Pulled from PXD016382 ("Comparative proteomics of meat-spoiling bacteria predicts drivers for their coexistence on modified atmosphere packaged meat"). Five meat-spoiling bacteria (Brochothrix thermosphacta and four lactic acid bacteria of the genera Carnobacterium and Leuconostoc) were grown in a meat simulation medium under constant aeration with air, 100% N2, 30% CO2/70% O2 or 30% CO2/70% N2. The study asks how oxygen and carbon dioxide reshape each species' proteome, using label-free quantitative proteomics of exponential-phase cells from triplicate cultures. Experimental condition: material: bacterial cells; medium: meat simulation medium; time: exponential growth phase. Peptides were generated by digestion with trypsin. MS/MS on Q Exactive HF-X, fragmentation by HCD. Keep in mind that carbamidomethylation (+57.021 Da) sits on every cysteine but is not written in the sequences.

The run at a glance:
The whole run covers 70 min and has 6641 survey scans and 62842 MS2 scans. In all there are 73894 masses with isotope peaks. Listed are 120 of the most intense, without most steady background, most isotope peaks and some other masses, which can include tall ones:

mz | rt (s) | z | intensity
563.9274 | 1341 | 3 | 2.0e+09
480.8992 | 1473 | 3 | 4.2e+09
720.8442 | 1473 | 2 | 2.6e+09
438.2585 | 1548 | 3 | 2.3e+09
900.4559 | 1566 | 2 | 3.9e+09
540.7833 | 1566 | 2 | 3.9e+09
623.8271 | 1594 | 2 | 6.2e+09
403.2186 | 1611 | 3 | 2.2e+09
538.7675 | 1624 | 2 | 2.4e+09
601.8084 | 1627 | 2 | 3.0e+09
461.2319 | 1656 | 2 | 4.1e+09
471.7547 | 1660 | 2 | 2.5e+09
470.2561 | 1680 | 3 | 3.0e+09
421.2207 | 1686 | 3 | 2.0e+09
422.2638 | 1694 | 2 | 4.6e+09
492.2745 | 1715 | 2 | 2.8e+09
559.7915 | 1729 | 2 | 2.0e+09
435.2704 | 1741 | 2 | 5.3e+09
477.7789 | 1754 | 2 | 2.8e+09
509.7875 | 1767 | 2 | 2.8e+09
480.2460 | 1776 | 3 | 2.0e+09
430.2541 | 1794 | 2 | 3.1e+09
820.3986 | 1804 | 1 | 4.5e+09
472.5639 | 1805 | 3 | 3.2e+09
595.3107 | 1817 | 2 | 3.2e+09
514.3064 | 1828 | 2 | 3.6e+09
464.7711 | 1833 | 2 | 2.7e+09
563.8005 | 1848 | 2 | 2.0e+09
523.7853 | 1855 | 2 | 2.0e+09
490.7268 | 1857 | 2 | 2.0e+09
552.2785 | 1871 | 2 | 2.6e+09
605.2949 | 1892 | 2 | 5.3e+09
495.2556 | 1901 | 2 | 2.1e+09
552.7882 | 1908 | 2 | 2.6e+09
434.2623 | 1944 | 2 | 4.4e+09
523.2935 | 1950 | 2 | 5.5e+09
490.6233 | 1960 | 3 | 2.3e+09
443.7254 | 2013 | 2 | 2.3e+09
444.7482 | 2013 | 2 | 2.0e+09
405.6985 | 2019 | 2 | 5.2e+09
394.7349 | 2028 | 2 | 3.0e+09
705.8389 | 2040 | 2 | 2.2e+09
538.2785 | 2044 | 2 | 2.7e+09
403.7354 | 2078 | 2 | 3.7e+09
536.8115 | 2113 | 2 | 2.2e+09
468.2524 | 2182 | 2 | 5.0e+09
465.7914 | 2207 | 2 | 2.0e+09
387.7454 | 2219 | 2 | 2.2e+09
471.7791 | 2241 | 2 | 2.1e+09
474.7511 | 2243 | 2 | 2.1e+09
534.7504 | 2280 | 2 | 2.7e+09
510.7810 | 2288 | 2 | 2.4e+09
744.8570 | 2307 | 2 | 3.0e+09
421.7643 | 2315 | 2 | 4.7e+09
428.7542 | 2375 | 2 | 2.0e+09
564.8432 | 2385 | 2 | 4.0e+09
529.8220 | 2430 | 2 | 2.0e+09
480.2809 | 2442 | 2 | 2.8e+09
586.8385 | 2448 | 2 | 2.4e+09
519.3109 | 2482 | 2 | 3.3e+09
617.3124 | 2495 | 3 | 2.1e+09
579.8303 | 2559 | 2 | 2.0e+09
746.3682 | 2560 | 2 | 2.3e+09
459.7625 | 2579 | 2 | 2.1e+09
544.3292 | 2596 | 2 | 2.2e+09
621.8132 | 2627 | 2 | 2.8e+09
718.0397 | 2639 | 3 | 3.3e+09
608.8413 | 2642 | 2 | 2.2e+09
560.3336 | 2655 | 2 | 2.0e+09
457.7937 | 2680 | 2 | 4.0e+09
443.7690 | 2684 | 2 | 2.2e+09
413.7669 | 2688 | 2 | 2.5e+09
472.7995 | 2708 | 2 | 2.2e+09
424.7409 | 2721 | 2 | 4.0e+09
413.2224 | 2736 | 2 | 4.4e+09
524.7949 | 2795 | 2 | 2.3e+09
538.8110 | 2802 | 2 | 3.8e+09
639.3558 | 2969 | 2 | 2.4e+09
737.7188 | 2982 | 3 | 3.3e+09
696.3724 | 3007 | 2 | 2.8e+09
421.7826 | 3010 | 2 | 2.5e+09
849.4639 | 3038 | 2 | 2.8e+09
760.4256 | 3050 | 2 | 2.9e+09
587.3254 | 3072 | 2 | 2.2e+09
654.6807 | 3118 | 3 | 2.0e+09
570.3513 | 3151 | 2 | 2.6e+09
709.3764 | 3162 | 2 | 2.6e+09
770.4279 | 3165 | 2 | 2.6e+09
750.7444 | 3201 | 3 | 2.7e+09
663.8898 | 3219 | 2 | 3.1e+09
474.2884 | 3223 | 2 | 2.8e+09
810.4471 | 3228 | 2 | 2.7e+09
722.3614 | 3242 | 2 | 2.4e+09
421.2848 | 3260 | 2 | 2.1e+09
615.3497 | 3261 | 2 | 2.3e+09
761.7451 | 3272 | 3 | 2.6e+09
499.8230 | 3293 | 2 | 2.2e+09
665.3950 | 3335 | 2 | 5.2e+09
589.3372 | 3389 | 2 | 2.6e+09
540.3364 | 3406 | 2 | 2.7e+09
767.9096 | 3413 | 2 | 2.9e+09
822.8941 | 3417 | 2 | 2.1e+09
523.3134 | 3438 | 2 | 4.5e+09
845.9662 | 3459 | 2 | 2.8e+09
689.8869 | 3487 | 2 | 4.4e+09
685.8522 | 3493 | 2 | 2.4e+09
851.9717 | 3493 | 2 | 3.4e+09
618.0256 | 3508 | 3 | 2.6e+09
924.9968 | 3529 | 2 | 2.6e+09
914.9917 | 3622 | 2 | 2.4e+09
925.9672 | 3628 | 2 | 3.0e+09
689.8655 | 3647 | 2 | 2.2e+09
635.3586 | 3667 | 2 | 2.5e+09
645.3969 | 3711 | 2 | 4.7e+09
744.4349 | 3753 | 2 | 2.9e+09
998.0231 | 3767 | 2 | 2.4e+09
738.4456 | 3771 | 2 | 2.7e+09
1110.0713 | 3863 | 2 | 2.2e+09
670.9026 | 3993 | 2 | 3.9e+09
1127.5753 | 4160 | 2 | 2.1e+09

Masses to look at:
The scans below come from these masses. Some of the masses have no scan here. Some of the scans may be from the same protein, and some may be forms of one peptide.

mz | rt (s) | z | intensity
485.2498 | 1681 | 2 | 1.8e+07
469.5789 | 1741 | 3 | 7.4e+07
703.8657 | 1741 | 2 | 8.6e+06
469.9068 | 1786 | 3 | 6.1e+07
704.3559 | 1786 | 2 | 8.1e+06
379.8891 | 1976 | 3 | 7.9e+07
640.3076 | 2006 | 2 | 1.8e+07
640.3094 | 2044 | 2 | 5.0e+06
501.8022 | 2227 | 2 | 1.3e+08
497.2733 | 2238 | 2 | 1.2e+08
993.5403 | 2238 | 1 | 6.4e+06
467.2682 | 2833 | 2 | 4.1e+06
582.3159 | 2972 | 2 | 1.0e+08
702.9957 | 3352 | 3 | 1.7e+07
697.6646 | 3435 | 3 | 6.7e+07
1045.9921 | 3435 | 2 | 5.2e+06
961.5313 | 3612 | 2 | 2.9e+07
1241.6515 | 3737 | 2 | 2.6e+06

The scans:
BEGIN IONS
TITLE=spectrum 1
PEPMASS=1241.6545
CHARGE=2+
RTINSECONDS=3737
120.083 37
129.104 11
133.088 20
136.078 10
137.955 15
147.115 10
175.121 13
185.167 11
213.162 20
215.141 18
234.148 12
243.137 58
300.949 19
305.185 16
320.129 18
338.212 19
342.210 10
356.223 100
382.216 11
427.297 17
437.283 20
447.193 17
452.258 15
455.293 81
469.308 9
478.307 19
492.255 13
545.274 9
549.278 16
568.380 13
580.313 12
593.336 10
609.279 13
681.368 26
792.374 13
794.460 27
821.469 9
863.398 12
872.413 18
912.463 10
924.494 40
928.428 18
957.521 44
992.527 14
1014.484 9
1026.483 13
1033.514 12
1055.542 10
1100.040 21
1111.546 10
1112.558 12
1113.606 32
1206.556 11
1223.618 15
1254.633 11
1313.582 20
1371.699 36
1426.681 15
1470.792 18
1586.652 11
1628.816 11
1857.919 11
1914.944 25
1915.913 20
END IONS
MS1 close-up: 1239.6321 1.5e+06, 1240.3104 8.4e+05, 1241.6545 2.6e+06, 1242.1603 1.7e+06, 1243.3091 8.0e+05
Plausible peptides:
1. ELIVIGGGDSAVEEGVYLTQFASK - 99%
Interpreted peaks:
147.115 y1 +K
234.148 y2 +S
305.185 y3 +A
452.258 y4 +F
580.313 y5 +Q
681.368 y6 +T
794.460 y7 +L
957.521 y8 +Y
1113.606 y10 +GV
1371.699 y12 +EE
1470.792 y13 +V
1628.816 y15 +SA
1857.919 y18 +GGD
1914.944 y19 +G
243.137 b2 +EL
356.223 b3 +I
455.293 b4 +V
568.380 b5 +I
129.104 y1-H2O
1055.542 y21-NH3++
338.212 b3-H2O
437.283 b4-H2O
215.141 a2
427.297 a4
185.167 int. IV-CO
213.162 int. IV
120.083 F immonium
136.078 Y immonium

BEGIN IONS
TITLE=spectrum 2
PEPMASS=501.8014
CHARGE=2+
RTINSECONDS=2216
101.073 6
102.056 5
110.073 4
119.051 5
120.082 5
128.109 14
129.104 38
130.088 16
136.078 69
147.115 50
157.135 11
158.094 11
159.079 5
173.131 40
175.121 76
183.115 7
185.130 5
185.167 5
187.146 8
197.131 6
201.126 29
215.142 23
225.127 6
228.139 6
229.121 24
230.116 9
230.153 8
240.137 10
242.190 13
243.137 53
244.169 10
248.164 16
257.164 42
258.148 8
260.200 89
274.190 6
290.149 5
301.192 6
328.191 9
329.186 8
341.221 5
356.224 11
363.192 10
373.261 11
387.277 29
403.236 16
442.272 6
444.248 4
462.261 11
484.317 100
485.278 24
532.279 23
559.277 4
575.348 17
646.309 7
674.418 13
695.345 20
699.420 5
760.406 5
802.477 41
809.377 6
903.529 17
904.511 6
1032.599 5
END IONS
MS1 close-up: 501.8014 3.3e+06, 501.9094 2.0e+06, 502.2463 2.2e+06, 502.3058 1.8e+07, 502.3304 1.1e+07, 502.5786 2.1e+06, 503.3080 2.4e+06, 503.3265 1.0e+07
Plausible peptides:
1. VTGAVLVDTK - 99%
Interpreted peaks:
147.115 y1 +K
248.164 y2 +T
363.192 y3 +D
462.261 y4 +V
575.348 y5 +L
674.418 y6 +V
802.477 y8 +GA
903.529 y9 +T
201.126 b2 +VT
258.148 b3 +G
329.186 b4 +A
129.104 y1-H2O
130.088 y1-NH3
444.248 y4-H2O
183.115 b2-H2O
240.137 b3-H2O
173.131 a2
230.153 a3
301.192 a4
228.139 int. GAV
230.116 int. TGA
328.191 int. LVD
341.221 int. GAVL

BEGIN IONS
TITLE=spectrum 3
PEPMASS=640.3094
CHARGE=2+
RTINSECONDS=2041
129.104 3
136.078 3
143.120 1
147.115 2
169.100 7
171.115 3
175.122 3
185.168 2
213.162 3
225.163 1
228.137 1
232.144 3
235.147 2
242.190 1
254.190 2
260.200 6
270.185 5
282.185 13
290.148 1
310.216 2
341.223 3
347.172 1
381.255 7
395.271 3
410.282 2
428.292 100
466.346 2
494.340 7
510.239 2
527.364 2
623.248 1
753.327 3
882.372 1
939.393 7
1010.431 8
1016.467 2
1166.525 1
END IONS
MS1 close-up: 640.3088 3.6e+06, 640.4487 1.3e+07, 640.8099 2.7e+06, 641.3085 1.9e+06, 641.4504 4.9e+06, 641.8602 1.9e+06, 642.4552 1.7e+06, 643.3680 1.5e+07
Plausible peptides:
1. LGVAGENEYN(+0.98)GR - 98%
Interpreted peaks:
175.122 y1 +R
232.144 y2 +G
347.172 y3 +N(+0.98)
510.239 y4 +Y
753.327 y6 +NE
882.372 y7 +E
939.393 y8 +G
1010.431 y9 +A
1166.525 y11 +GV
171.115 b2 +LG
270.185 b3 +V
341.223 b4 +A
143.120 a2
242.190 a3
228.137 int. GVA
136.078 Y immonium

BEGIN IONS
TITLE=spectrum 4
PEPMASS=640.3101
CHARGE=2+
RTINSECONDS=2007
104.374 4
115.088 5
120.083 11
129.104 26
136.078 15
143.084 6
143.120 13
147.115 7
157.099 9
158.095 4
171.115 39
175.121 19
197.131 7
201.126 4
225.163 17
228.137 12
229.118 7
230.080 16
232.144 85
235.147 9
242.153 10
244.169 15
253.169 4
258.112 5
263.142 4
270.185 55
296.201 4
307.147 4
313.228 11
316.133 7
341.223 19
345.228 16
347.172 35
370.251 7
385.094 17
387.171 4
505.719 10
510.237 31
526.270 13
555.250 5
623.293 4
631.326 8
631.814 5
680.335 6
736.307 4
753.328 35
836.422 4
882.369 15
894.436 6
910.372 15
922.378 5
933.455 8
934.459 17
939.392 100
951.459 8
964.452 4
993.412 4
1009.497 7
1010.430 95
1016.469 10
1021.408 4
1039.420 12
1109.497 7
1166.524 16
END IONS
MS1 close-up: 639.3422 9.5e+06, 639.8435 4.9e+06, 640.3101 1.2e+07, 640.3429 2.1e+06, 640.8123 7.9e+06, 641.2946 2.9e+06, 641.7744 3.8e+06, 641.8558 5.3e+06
Same precursor as scan 3. The peaks in common include that scan's y2, y3, y4, y6, y7, y8, y9 and y11.
Plausible peptides:
1. LGVAGENEYN(+0.98)GR - 99%
Interpreted peaks:
175.121 y1 +R
232.144 y2 +G
347.172 y3 +N(+0.98)
510.237 y4 +Y
753.328 y6 +NE
882.369 y7 +E
939.392 y8 +G
1010.430 y9 +A
505.719 y9++
1109.497 y10 +V
555.250 y10++
1166.524 y11 +G
171.115 b2 +LG
270.185 b3 +V
341.223 b4 +A
158.095 y1-NH3
993.412 y9-NH3
143.120 a2
313.228 a4
129.104 int. GV-CO
157.099 int. GV
228.137 int. GVA
258.112 int. AGE
136.078 Y immonium

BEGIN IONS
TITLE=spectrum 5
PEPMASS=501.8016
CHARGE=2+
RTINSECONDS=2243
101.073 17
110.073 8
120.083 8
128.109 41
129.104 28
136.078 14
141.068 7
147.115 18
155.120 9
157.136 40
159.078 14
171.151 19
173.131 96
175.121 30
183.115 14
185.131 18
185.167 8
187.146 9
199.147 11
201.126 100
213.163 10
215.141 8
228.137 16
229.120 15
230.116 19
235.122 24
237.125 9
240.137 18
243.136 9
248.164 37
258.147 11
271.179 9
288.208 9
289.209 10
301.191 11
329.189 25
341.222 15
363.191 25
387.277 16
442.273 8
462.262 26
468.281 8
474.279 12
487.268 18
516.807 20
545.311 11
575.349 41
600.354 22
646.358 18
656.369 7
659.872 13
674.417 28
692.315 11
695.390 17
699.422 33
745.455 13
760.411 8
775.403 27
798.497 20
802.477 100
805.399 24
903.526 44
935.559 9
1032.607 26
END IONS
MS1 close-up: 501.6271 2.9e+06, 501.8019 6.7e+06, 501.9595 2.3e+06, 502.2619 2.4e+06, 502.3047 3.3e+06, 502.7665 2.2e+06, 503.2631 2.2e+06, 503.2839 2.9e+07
The same precursor as scan 2 and at about the same time. Recurring here: scan 2's y1, y2, y3, y4, y5, y6, y8 and y9.
Plausible peptides:
1. VTGAVLVDTK - 99%
Interpreted peaks:
147.115 y1 +K
248.164 y2 +T
363.191 y3 +D
462.262 y4 +V
575.349 y5 +L
674.417 y6 +V
745.455 y7 +A
802.477 y8 +G
903.526 y9 +T
201.126 b2 +VT
258.147 b3 +G
329.189 b4 +A
129.104 y1-H2O
183.115 b2-H2O
240.137 b3-H2O
173.131 a2
301.191 a4
141.068 int. TG-H2O
159.078 int. TG
185.167 int. VL-CO
213.163 int. VL
228.137 int. GAV
230.116 int. TGA
341.222 int. GAVL
Likely co-fragmented peptide: LAGTQPHVVIGTPGR/3 at m/z 501.63, with y1 175.121, b2 185.131, y5 487.268, y6 600.354, y7 699.422, y8 798.497, y9 935.559, y10 1032.607

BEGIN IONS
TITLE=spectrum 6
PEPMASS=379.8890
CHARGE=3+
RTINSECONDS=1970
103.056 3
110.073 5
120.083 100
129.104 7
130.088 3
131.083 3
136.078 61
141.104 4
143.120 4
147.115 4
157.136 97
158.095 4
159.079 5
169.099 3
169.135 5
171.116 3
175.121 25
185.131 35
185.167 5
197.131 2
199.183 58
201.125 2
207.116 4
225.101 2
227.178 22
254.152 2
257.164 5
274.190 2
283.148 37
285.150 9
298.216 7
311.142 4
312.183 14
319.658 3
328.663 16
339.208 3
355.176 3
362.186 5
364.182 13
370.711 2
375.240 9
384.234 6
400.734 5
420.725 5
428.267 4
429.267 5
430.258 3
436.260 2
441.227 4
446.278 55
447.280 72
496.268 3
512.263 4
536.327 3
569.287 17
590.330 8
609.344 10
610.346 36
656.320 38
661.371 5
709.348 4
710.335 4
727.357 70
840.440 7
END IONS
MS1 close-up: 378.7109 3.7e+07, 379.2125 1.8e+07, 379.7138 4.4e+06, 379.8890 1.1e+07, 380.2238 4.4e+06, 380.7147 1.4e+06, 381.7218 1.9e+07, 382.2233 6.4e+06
Plausible peptides:
1. AIIIASGAEHR - 99%
Interpreted peaks:
175.121 y1 +R
312.183 y2 +H
441.227 y3 +E
512.263 y4 +A
569.287 y5 +G
285.150 y5++
656.320 y6 +S
328.663 y6++
727.357 y7 +A
364.182 y7++
840.440 y8 +I
420.725 y8++
185.131 b2 +AI
298.216 b3 +I
158.095 y1-NH3
319.658 y6-H2O++
709.348 y7-H2O
710.335 y7-NH3
355.176 y7-H2O++
157.136 a2
110.073 H immonium

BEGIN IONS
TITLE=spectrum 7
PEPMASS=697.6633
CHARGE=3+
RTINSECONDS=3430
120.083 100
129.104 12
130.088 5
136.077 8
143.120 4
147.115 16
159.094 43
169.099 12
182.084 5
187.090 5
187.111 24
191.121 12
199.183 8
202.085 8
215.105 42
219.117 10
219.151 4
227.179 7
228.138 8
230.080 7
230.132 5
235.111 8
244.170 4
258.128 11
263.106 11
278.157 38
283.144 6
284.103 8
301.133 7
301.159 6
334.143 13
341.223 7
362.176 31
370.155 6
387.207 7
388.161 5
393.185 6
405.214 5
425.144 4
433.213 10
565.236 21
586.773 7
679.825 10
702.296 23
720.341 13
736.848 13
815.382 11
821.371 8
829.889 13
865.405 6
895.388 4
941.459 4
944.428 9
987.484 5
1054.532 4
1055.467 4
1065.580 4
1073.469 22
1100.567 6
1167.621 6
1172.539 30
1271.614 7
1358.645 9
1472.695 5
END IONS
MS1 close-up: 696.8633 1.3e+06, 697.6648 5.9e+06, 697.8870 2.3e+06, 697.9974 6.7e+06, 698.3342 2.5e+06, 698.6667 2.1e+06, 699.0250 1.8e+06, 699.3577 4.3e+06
Plausible peptides:
1. VDFAWNSVVEEIHGDDMK - 99%
Interpreted peaks:
147.115 y1 +K
278.157 y2 +M
393.185 y3 +D
565.236 y5 +GD
702.296 y6 +H
815.382 y7 +I
944.428 y8 +E
1073.469 y9 +E
1172.539 y10 +V
586.773 y10++
1271.614 y11 +V
1358.645 y12 +S
679.825 y12++
1472.695 y13 +N
736.848 y13++
829.889 y14++ +W
865.405 y15++ +A
215.105 b2 +VD
362.176 b3 +F
433.213 b4 +A
129.104 y1-H2O
130.088 y1-NH3
1055.467 y9-H2O
821.371 y14-NH3++
187.111 a2
191.121 int. FA-CO
202.085 int. NS
219.117 int. FA
230.132 int. AW-CO
235.111 int. DF-CO
258.128 int. AW
263.106 int. DF
301.133 int. WN
334.143 int. DFA
425.144 int. HGDD
120.083 F immonium
159.094 W immonium

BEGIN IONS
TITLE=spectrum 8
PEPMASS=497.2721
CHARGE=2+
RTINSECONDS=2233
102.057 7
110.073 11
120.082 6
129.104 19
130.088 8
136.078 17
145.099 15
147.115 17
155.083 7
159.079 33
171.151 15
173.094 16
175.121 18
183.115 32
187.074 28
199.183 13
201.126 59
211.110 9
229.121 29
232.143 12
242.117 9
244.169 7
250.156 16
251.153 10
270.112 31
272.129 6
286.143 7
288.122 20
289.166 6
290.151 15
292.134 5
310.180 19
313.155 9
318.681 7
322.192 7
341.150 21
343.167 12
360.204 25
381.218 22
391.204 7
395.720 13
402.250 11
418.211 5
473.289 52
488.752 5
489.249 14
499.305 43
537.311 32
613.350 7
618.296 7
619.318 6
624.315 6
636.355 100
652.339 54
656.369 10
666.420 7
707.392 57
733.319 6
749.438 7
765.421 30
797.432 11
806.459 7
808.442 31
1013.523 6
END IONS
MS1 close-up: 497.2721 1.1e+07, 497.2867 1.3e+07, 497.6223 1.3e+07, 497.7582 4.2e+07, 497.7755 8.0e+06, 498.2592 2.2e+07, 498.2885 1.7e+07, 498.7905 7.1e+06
Plausible peptides:
1. EVIDGVAYK - 99%
Interpreted peaks:
147.115 y1 +K
310.180 y2 +Y
381.218 y3 +A
537.311 y5 +GV
652.339 y6 +D
765.421 y7 +I
229.121 b2 +EV
129.104 y1-H2O
130.088 y1-NH3
211.110 b2-H2O
102.057 a1
201.126 a2
272.129 int. DGV
286.143 int. IDG
343.167 int. DGVA
391.204 int. GVAY
136.078 Y immonium
Likely co-fragmented peptide: DATAYLQGR/2 at m/z 497.76, with y1 175.121, b2 187.074, y2 232.143, b3 288.122, y3 360.204, y4 473.289, y5 636.355, y6 707.392, y7 808.442

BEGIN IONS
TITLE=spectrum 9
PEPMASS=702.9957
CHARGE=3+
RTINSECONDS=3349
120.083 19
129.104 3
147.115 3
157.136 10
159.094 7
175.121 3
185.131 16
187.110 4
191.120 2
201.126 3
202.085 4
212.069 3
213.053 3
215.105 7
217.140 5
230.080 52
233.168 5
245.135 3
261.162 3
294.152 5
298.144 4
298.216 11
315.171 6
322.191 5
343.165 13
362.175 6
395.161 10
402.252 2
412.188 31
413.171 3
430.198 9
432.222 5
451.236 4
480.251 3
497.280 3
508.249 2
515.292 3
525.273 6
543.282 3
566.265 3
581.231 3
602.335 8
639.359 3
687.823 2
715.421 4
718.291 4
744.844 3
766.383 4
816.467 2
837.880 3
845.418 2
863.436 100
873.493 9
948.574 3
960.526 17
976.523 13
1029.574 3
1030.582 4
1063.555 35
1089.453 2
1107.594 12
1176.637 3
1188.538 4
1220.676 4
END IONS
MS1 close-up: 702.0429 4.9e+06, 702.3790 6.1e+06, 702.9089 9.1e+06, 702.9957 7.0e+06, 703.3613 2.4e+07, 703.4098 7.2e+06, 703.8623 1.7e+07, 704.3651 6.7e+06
Against scan 7, this peptide measures about 16.00 Da heavier. The peaks in common include that scan's b2, b3 and y1. Shifted by that mass, divided by the ion's charge: scan 7's y2 to 294.152, y5 to 581.231, y6 to 718.291, y10 to 1188.538, y12++ to 687.823.
Plausible peptides:
1. VDFAWNSVVEEIHGDDM(+15.99)K - 90%
Interpreted peaks:
147.115 y1 +K
294.152 y2 +M(+15.99)
581.231 y5 +GDD
718.291 y6 +H
1188.538 y10
687.823 y12++ +SV
744.844 y13++ +N
837.880 y14++ +W
215.105 b2 +VD
362.175 b3 +F
129.104 y1-H2O
187.110 a2
120.083 F immonium
159.094 W immonium
Likely co-fragmented peptide: DNISLPSIDEFR/2 at m/z 703.36, with y1 175.121, b2 230.080, y2 322.191, b3 343.165, b4 430.198, y3 451.236, b5 543.282, y4 566.265, y6 766.383, y7 863.436, y8 976.523, y9 1063.555, y10 1176.637

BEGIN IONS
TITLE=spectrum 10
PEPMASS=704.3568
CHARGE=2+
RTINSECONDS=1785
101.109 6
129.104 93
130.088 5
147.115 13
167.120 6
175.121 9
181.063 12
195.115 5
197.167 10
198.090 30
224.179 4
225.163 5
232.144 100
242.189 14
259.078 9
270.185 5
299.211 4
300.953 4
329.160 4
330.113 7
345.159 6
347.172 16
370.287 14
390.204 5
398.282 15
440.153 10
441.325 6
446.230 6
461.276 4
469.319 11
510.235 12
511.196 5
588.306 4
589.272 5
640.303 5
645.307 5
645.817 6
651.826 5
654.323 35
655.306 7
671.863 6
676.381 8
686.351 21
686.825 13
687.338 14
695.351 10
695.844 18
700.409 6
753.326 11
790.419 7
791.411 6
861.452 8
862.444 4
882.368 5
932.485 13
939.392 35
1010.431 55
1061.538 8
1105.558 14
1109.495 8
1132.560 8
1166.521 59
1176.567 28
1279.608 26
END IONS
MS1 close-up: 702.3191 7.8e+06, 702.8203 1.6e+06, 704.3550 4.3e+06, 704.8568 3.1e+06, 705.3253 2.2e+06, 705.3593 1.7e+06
Relative to scan 4, the neutral mass is about 128.09 Da heavier. Recurring here: scan 4's y3, y4, y6, y7, y8, y9, y10 and y11. Shifted by that mass: that scan's b2 to 299.211 (b3 here), b3 to 398.282 (b4 here), b4 to 469.319 (b5 here).
Plausible peptides:
1. KLGVAGENEYN(+0.98)GR - 99%
Interpreted peaks:
175.121 y1 +R
232.144 y2 +G
347.172 y3 +N(+0.98)
510.235 y4 +Y
753.326 y6 +NE
882.368 y7 +E
939.392 y8 +G
1010.431 y9 +A
1109.495 y10 +V
1166.521 y11 +G
1279.608 y12 +L
640.303 y12++
242.189 b2 +KL
299.211 b3 +G
398.282 b4 +V
469.319 b5 +A
1061.538 b10
1176.567 b11 +N(+0.98)
329.160 y3-H2O
224.179 b2-H2O
225.163 b2-NH3
101.109 a1
370.287 a4
441.325 a5
695.351 p-H2O++
695.844 p-NH3++
270.185 int. LGV

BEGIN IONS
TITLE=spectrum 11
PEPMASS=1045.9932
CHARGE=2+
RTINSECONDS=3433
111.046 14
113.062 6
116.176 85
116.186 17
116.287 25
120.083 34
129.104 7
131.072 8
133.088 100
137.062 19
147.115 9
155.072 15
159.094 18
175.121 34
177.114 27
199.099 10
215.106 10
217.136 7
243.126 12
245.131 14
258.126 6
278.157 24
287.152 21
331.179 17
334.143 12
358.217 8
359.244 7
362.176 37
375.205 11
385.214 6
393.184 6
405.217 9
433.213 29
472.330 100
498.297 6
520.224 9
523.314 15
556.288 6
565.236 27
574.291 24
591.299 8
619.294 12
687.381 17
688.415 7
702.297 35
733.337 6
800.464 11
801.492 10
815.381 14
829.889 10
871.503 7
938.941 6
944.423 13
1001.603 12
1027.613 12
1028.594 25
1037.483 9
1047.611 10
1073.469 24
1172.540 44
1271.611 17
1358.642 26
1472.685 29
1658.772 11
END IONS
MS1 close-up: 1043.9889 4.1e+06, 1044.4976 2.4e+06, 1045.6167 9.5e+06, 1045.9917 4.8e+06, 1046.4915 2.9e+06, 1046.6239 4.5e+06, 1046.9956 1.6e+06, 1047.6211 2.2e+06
Same neutral mass as scan 7, in a different charge state and at about the same time. Shared peaks include that scan's y7, y8, y9, y10, y11, y12, y13 and y14++.
Plausible peptides:
1. VDFAWNSVVEEIHGDDMK - 99%
Interpreted peaks:
147.115 y1 +K
278.157 y2 +M
393.184 y3 +D
565.236 y5 +GD
702.297 y6 +H
815.381 y7 +I
944.423 y8 +E
1073.469 y9 +E
1172.540 y10 +V
1271.611 y11 +V
1358.642 y12 +S
1472.685 y13 +N
1658.772 y14 +W
829.889 y14++
938.941 y16++ +FA
215.106 b2 +VD
362.176 b3 +F
433.213 b4 +A
619.294 b5 +W
733.337 b6 +N
129.104 y1-H2O
405.217 a4
591.299 a5
1037.483 p-NH3++
334.143 int. DFA
520.224 int. DFAW
120.083 F immonium
159.094 W immonium

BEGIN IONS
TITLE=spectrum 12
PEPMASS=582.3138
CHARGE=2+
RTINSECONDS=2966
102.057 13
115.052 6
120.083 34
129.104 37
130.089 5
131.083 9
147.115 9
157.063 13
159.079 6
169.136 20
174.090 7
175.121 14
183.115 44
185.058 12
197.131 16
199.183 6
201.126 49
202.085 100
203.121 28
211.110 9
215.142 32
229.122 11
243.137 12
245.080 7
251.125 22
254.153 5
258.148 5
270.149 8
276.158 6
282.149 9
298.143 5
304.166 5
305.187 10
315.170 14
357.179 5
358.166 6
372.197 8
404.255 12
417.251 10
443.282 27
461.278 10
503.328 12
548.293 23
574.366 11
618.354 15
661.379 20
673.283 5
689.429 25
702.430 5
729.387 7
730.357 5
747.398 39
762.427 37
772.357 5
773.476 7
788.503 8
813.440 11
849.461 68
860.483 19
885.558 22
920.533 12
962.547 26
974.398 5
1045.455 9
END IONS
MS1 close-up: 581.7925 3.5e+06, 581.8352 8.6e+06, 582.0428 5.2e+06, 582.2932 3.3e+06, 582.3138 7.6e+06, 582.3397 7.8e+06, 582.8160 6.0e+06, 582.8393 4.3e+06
Plausible peptides:
1. SNLSTLMLER - 99%
Interpreted peaks:
175.121 y1 +R
304.166 y2 +E
417.251 y3 +L
548.293 y4 +M
661.379 y5 +L
762.427 y6 +T
849.461 y7 +S
962.547 y8 +L
202.085 b2 +SN
315.170 b3 +L
185.058 b2-NH3
298.143 b3-NH3
730.357 b7-NH3
174.090 a2
102.057 E immonium
Likely co-fragmented peptide: EIFAQLGVTGK/2 at m/z 581.84, with y1 147.115, b2 243.137, y3 305.187, y4 404.255, y5 461.278, y6 574.366, y9 920.533

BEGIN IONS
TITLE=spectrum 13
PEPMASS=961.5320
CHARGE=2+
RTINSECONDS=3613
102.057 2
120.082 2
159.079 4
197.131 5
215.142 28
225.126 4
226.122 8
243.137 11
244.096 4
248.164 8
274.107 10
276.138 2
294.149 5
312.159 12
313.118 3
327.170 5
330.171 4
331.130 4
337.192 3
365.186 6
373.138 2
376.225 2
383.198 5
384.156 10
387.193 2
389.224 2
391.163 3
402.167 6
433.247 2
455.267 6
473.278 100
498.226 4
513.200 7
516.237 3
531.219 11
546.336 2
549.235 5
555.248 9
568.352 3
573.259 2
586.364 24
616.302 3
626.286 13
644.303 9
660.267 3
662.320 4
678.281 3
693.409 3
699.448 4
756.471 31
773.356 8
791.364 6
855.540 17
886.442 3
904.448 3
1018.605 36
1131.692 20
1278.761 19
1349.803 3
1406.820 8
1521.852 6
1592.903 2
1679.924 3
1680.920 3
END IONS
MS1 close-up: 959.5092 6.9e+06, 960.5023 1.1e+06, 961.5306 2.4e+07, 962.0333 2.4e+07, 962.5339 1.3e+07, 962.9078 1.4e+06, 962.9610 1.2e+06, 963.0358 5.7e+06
Plausible peptides:
1. EISADGAFIYVGILPQTK - 99%
Interpreted peaks:
248.164 y2 +TK
376.225 y3 +Q
473.278 y4 +P
586.364 y5 +L
699.448 y6 +I
756.471 y7 +G
855.540 y8 +V
1018.605 y9 +Y
1131.692 y10 +I
1278.761 y11 +F
1349.803 y12 +A
1406.820 y13 +G
1521.852 y14 +D
1679.924 y16 +SA
243.137 b2 +EI
330.171 b3 +S
516.237 b5 +AD
573.259 b6 +G
644.303 b7 +A
791.364 b8 +F
904.448 b9 +I
455.267 y4-H2O
568.352 y5-H2O
225.126 b2-H2O
312.159 b3-H2O
383.198 b4-H2O
498.226 b5-H2O
555.248 b6-H2O
626.286 b7-H2O
773.356 b8-H2O
886.442 b9-H2O
102.057 a1
215.142 a2
616.302 a7
159.079 int. SA
226.122 int. PQ
244.096 int. ADG
274.107 int. SAD
276.138 int. GAF
327.170 int. PQT
331.130 int. SADG
387.193 int. ISAD
389.224 int. GAFI
433.247 int. IYVG
120.082 F immonium
1680.920 y16 M+1

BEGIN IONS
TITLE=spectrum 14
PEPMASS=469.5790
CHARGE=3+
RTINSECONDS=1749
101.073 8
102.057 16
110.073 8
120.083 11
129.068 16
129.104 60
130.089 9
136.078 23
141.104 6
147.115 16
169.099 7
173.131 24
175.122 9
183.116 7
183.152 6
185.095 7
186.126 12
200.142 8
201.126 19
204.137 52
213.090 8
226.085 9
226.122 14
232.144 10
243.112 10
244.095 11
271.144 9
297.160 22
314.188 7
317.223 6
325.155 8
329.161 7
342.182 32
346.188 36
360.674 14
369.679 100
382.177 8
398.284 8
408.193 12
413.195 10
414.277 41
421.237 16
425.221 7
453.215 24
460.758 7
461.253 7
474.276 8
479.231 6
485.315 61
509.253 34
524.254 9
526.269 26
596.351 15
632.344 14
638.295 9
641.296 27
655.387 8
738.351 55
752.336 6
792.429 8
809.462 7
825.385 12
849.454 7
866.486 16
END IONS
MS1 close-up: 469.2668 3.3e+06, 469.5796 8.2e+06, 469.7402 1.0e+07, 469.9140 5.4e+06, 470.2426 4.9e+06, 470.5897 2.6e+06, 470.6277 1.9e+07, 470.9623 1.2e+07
Against scan 10, this peptide measures about 0.98 Da lighter. Shared peaks include scan 10's b4, y1 and y2. Shifted by that mass: scan 10's y3 to 346.188, y4 to 509.253, y6 to 752.336.
Plausible peptides:
1. KLGVAGENEYNGR - 90%
Interpreted peaks:
175.122 y1 +R
232.144 y2 +G
346.188 y3 +N
509.253 y4 +Y
638.295 y5 +E
752.336 y6 +N
398.284 b4
655.387 b7 +AGE
329.161 y3-NH3
141.104 b3-H2O++
102.057 E immonium
136.078 Y immonium

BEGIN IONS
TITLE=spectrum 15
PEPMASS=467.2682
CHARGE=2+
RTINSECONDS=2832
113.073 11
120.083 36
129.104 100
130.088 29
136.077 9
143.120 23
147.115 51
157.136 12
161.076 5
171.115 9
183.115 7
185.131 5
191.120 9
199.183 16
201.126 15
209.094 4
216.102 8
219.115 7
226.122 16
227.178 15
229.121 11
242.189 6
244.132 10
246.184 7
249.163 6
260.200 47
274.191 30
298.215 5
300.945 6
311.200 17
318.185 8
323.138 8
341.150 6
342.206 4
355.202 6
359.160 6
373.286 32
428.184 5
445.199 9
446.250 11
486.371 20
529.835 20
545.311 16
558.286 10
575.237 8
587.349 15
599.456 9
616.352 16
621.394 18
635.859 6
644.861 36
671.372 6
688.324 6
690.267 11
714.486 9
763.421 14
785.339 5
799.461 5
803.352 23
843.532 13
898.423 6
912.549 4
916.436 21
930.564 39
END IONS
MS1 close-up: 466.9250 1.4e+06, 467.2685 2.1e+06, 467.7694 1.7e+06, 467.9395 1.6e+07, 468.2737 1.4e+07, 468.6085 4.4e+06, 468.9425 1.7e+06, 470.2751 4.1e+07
Plausible peptides:
1. GIFAVGDVR - 55%
2. none of these - 45%
Interpreted peaks:
274.191 y2 +VR
616.352 y6
763.421 y7 +F
171.115 b2 +GI
318.185 b3 +F
545.311 b6 +AVG
143.120 a2
120.083 F immonium

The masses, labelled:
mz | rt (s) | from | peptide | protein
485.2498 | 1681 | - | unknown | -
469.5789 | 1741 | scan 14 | KLGVAGENEYNGR | trxB
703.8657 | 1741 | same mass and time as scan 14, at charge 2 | KLGVAGENEYNGR | trxB
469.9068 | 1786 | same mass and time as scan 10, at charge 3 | KLGVAGENEYN(+0.98)GR | trxB
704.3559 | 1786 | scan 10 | KLGVAGENEYN(+0.98)GR | trxB
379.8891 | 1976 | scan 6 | AIIIASGAEHR | trxB
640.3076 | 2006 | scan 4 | LGVAGENEYN(+0.98)GR | trxB
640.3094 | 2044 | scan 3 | LGVAGENEYN(+0.98)GR | trxB
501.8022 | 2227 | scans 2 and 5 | VTGAVLVDTK | trxB
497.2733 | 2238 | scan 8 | EVIDGVAYK | trxB
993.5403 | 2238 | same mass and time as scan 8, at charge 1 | EVIDGVAYK | trxB
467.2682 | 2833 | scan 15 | GIFAVGDVR (uncertain) | trxB, if the peptide is right
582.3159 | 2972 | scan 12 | SNLSTLMLER | trxB
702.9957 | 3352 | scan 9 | VDFAWNSVVEEIHGDDM(+15.99)K | trxB
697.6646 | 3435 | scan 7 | VDFAWNSVVEEIHGDDMK | trxB
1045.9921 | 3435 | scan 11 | VDFAWNSVVEEIHGDDMK | trxB
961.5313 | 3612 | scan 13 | EISADGAFIYVGILPQTK | trxB
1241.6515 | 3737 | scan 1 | ELIVIGGGDSAVEEGVYLTQFASK | trxB

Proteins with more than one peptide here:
- Scans 1, 2, 3, 4, 5, 6, 7, 8, 9, 10, 11, 12, 13 and 14: 9 peptides of Thioredoxin reductase (trxB, A0AAW9K8Y7). These scans cover residues 29-38, 87-95, 108-131, 148-171, 197-224 and 230-247 of its 315 residues. Scan 15 may belong here too.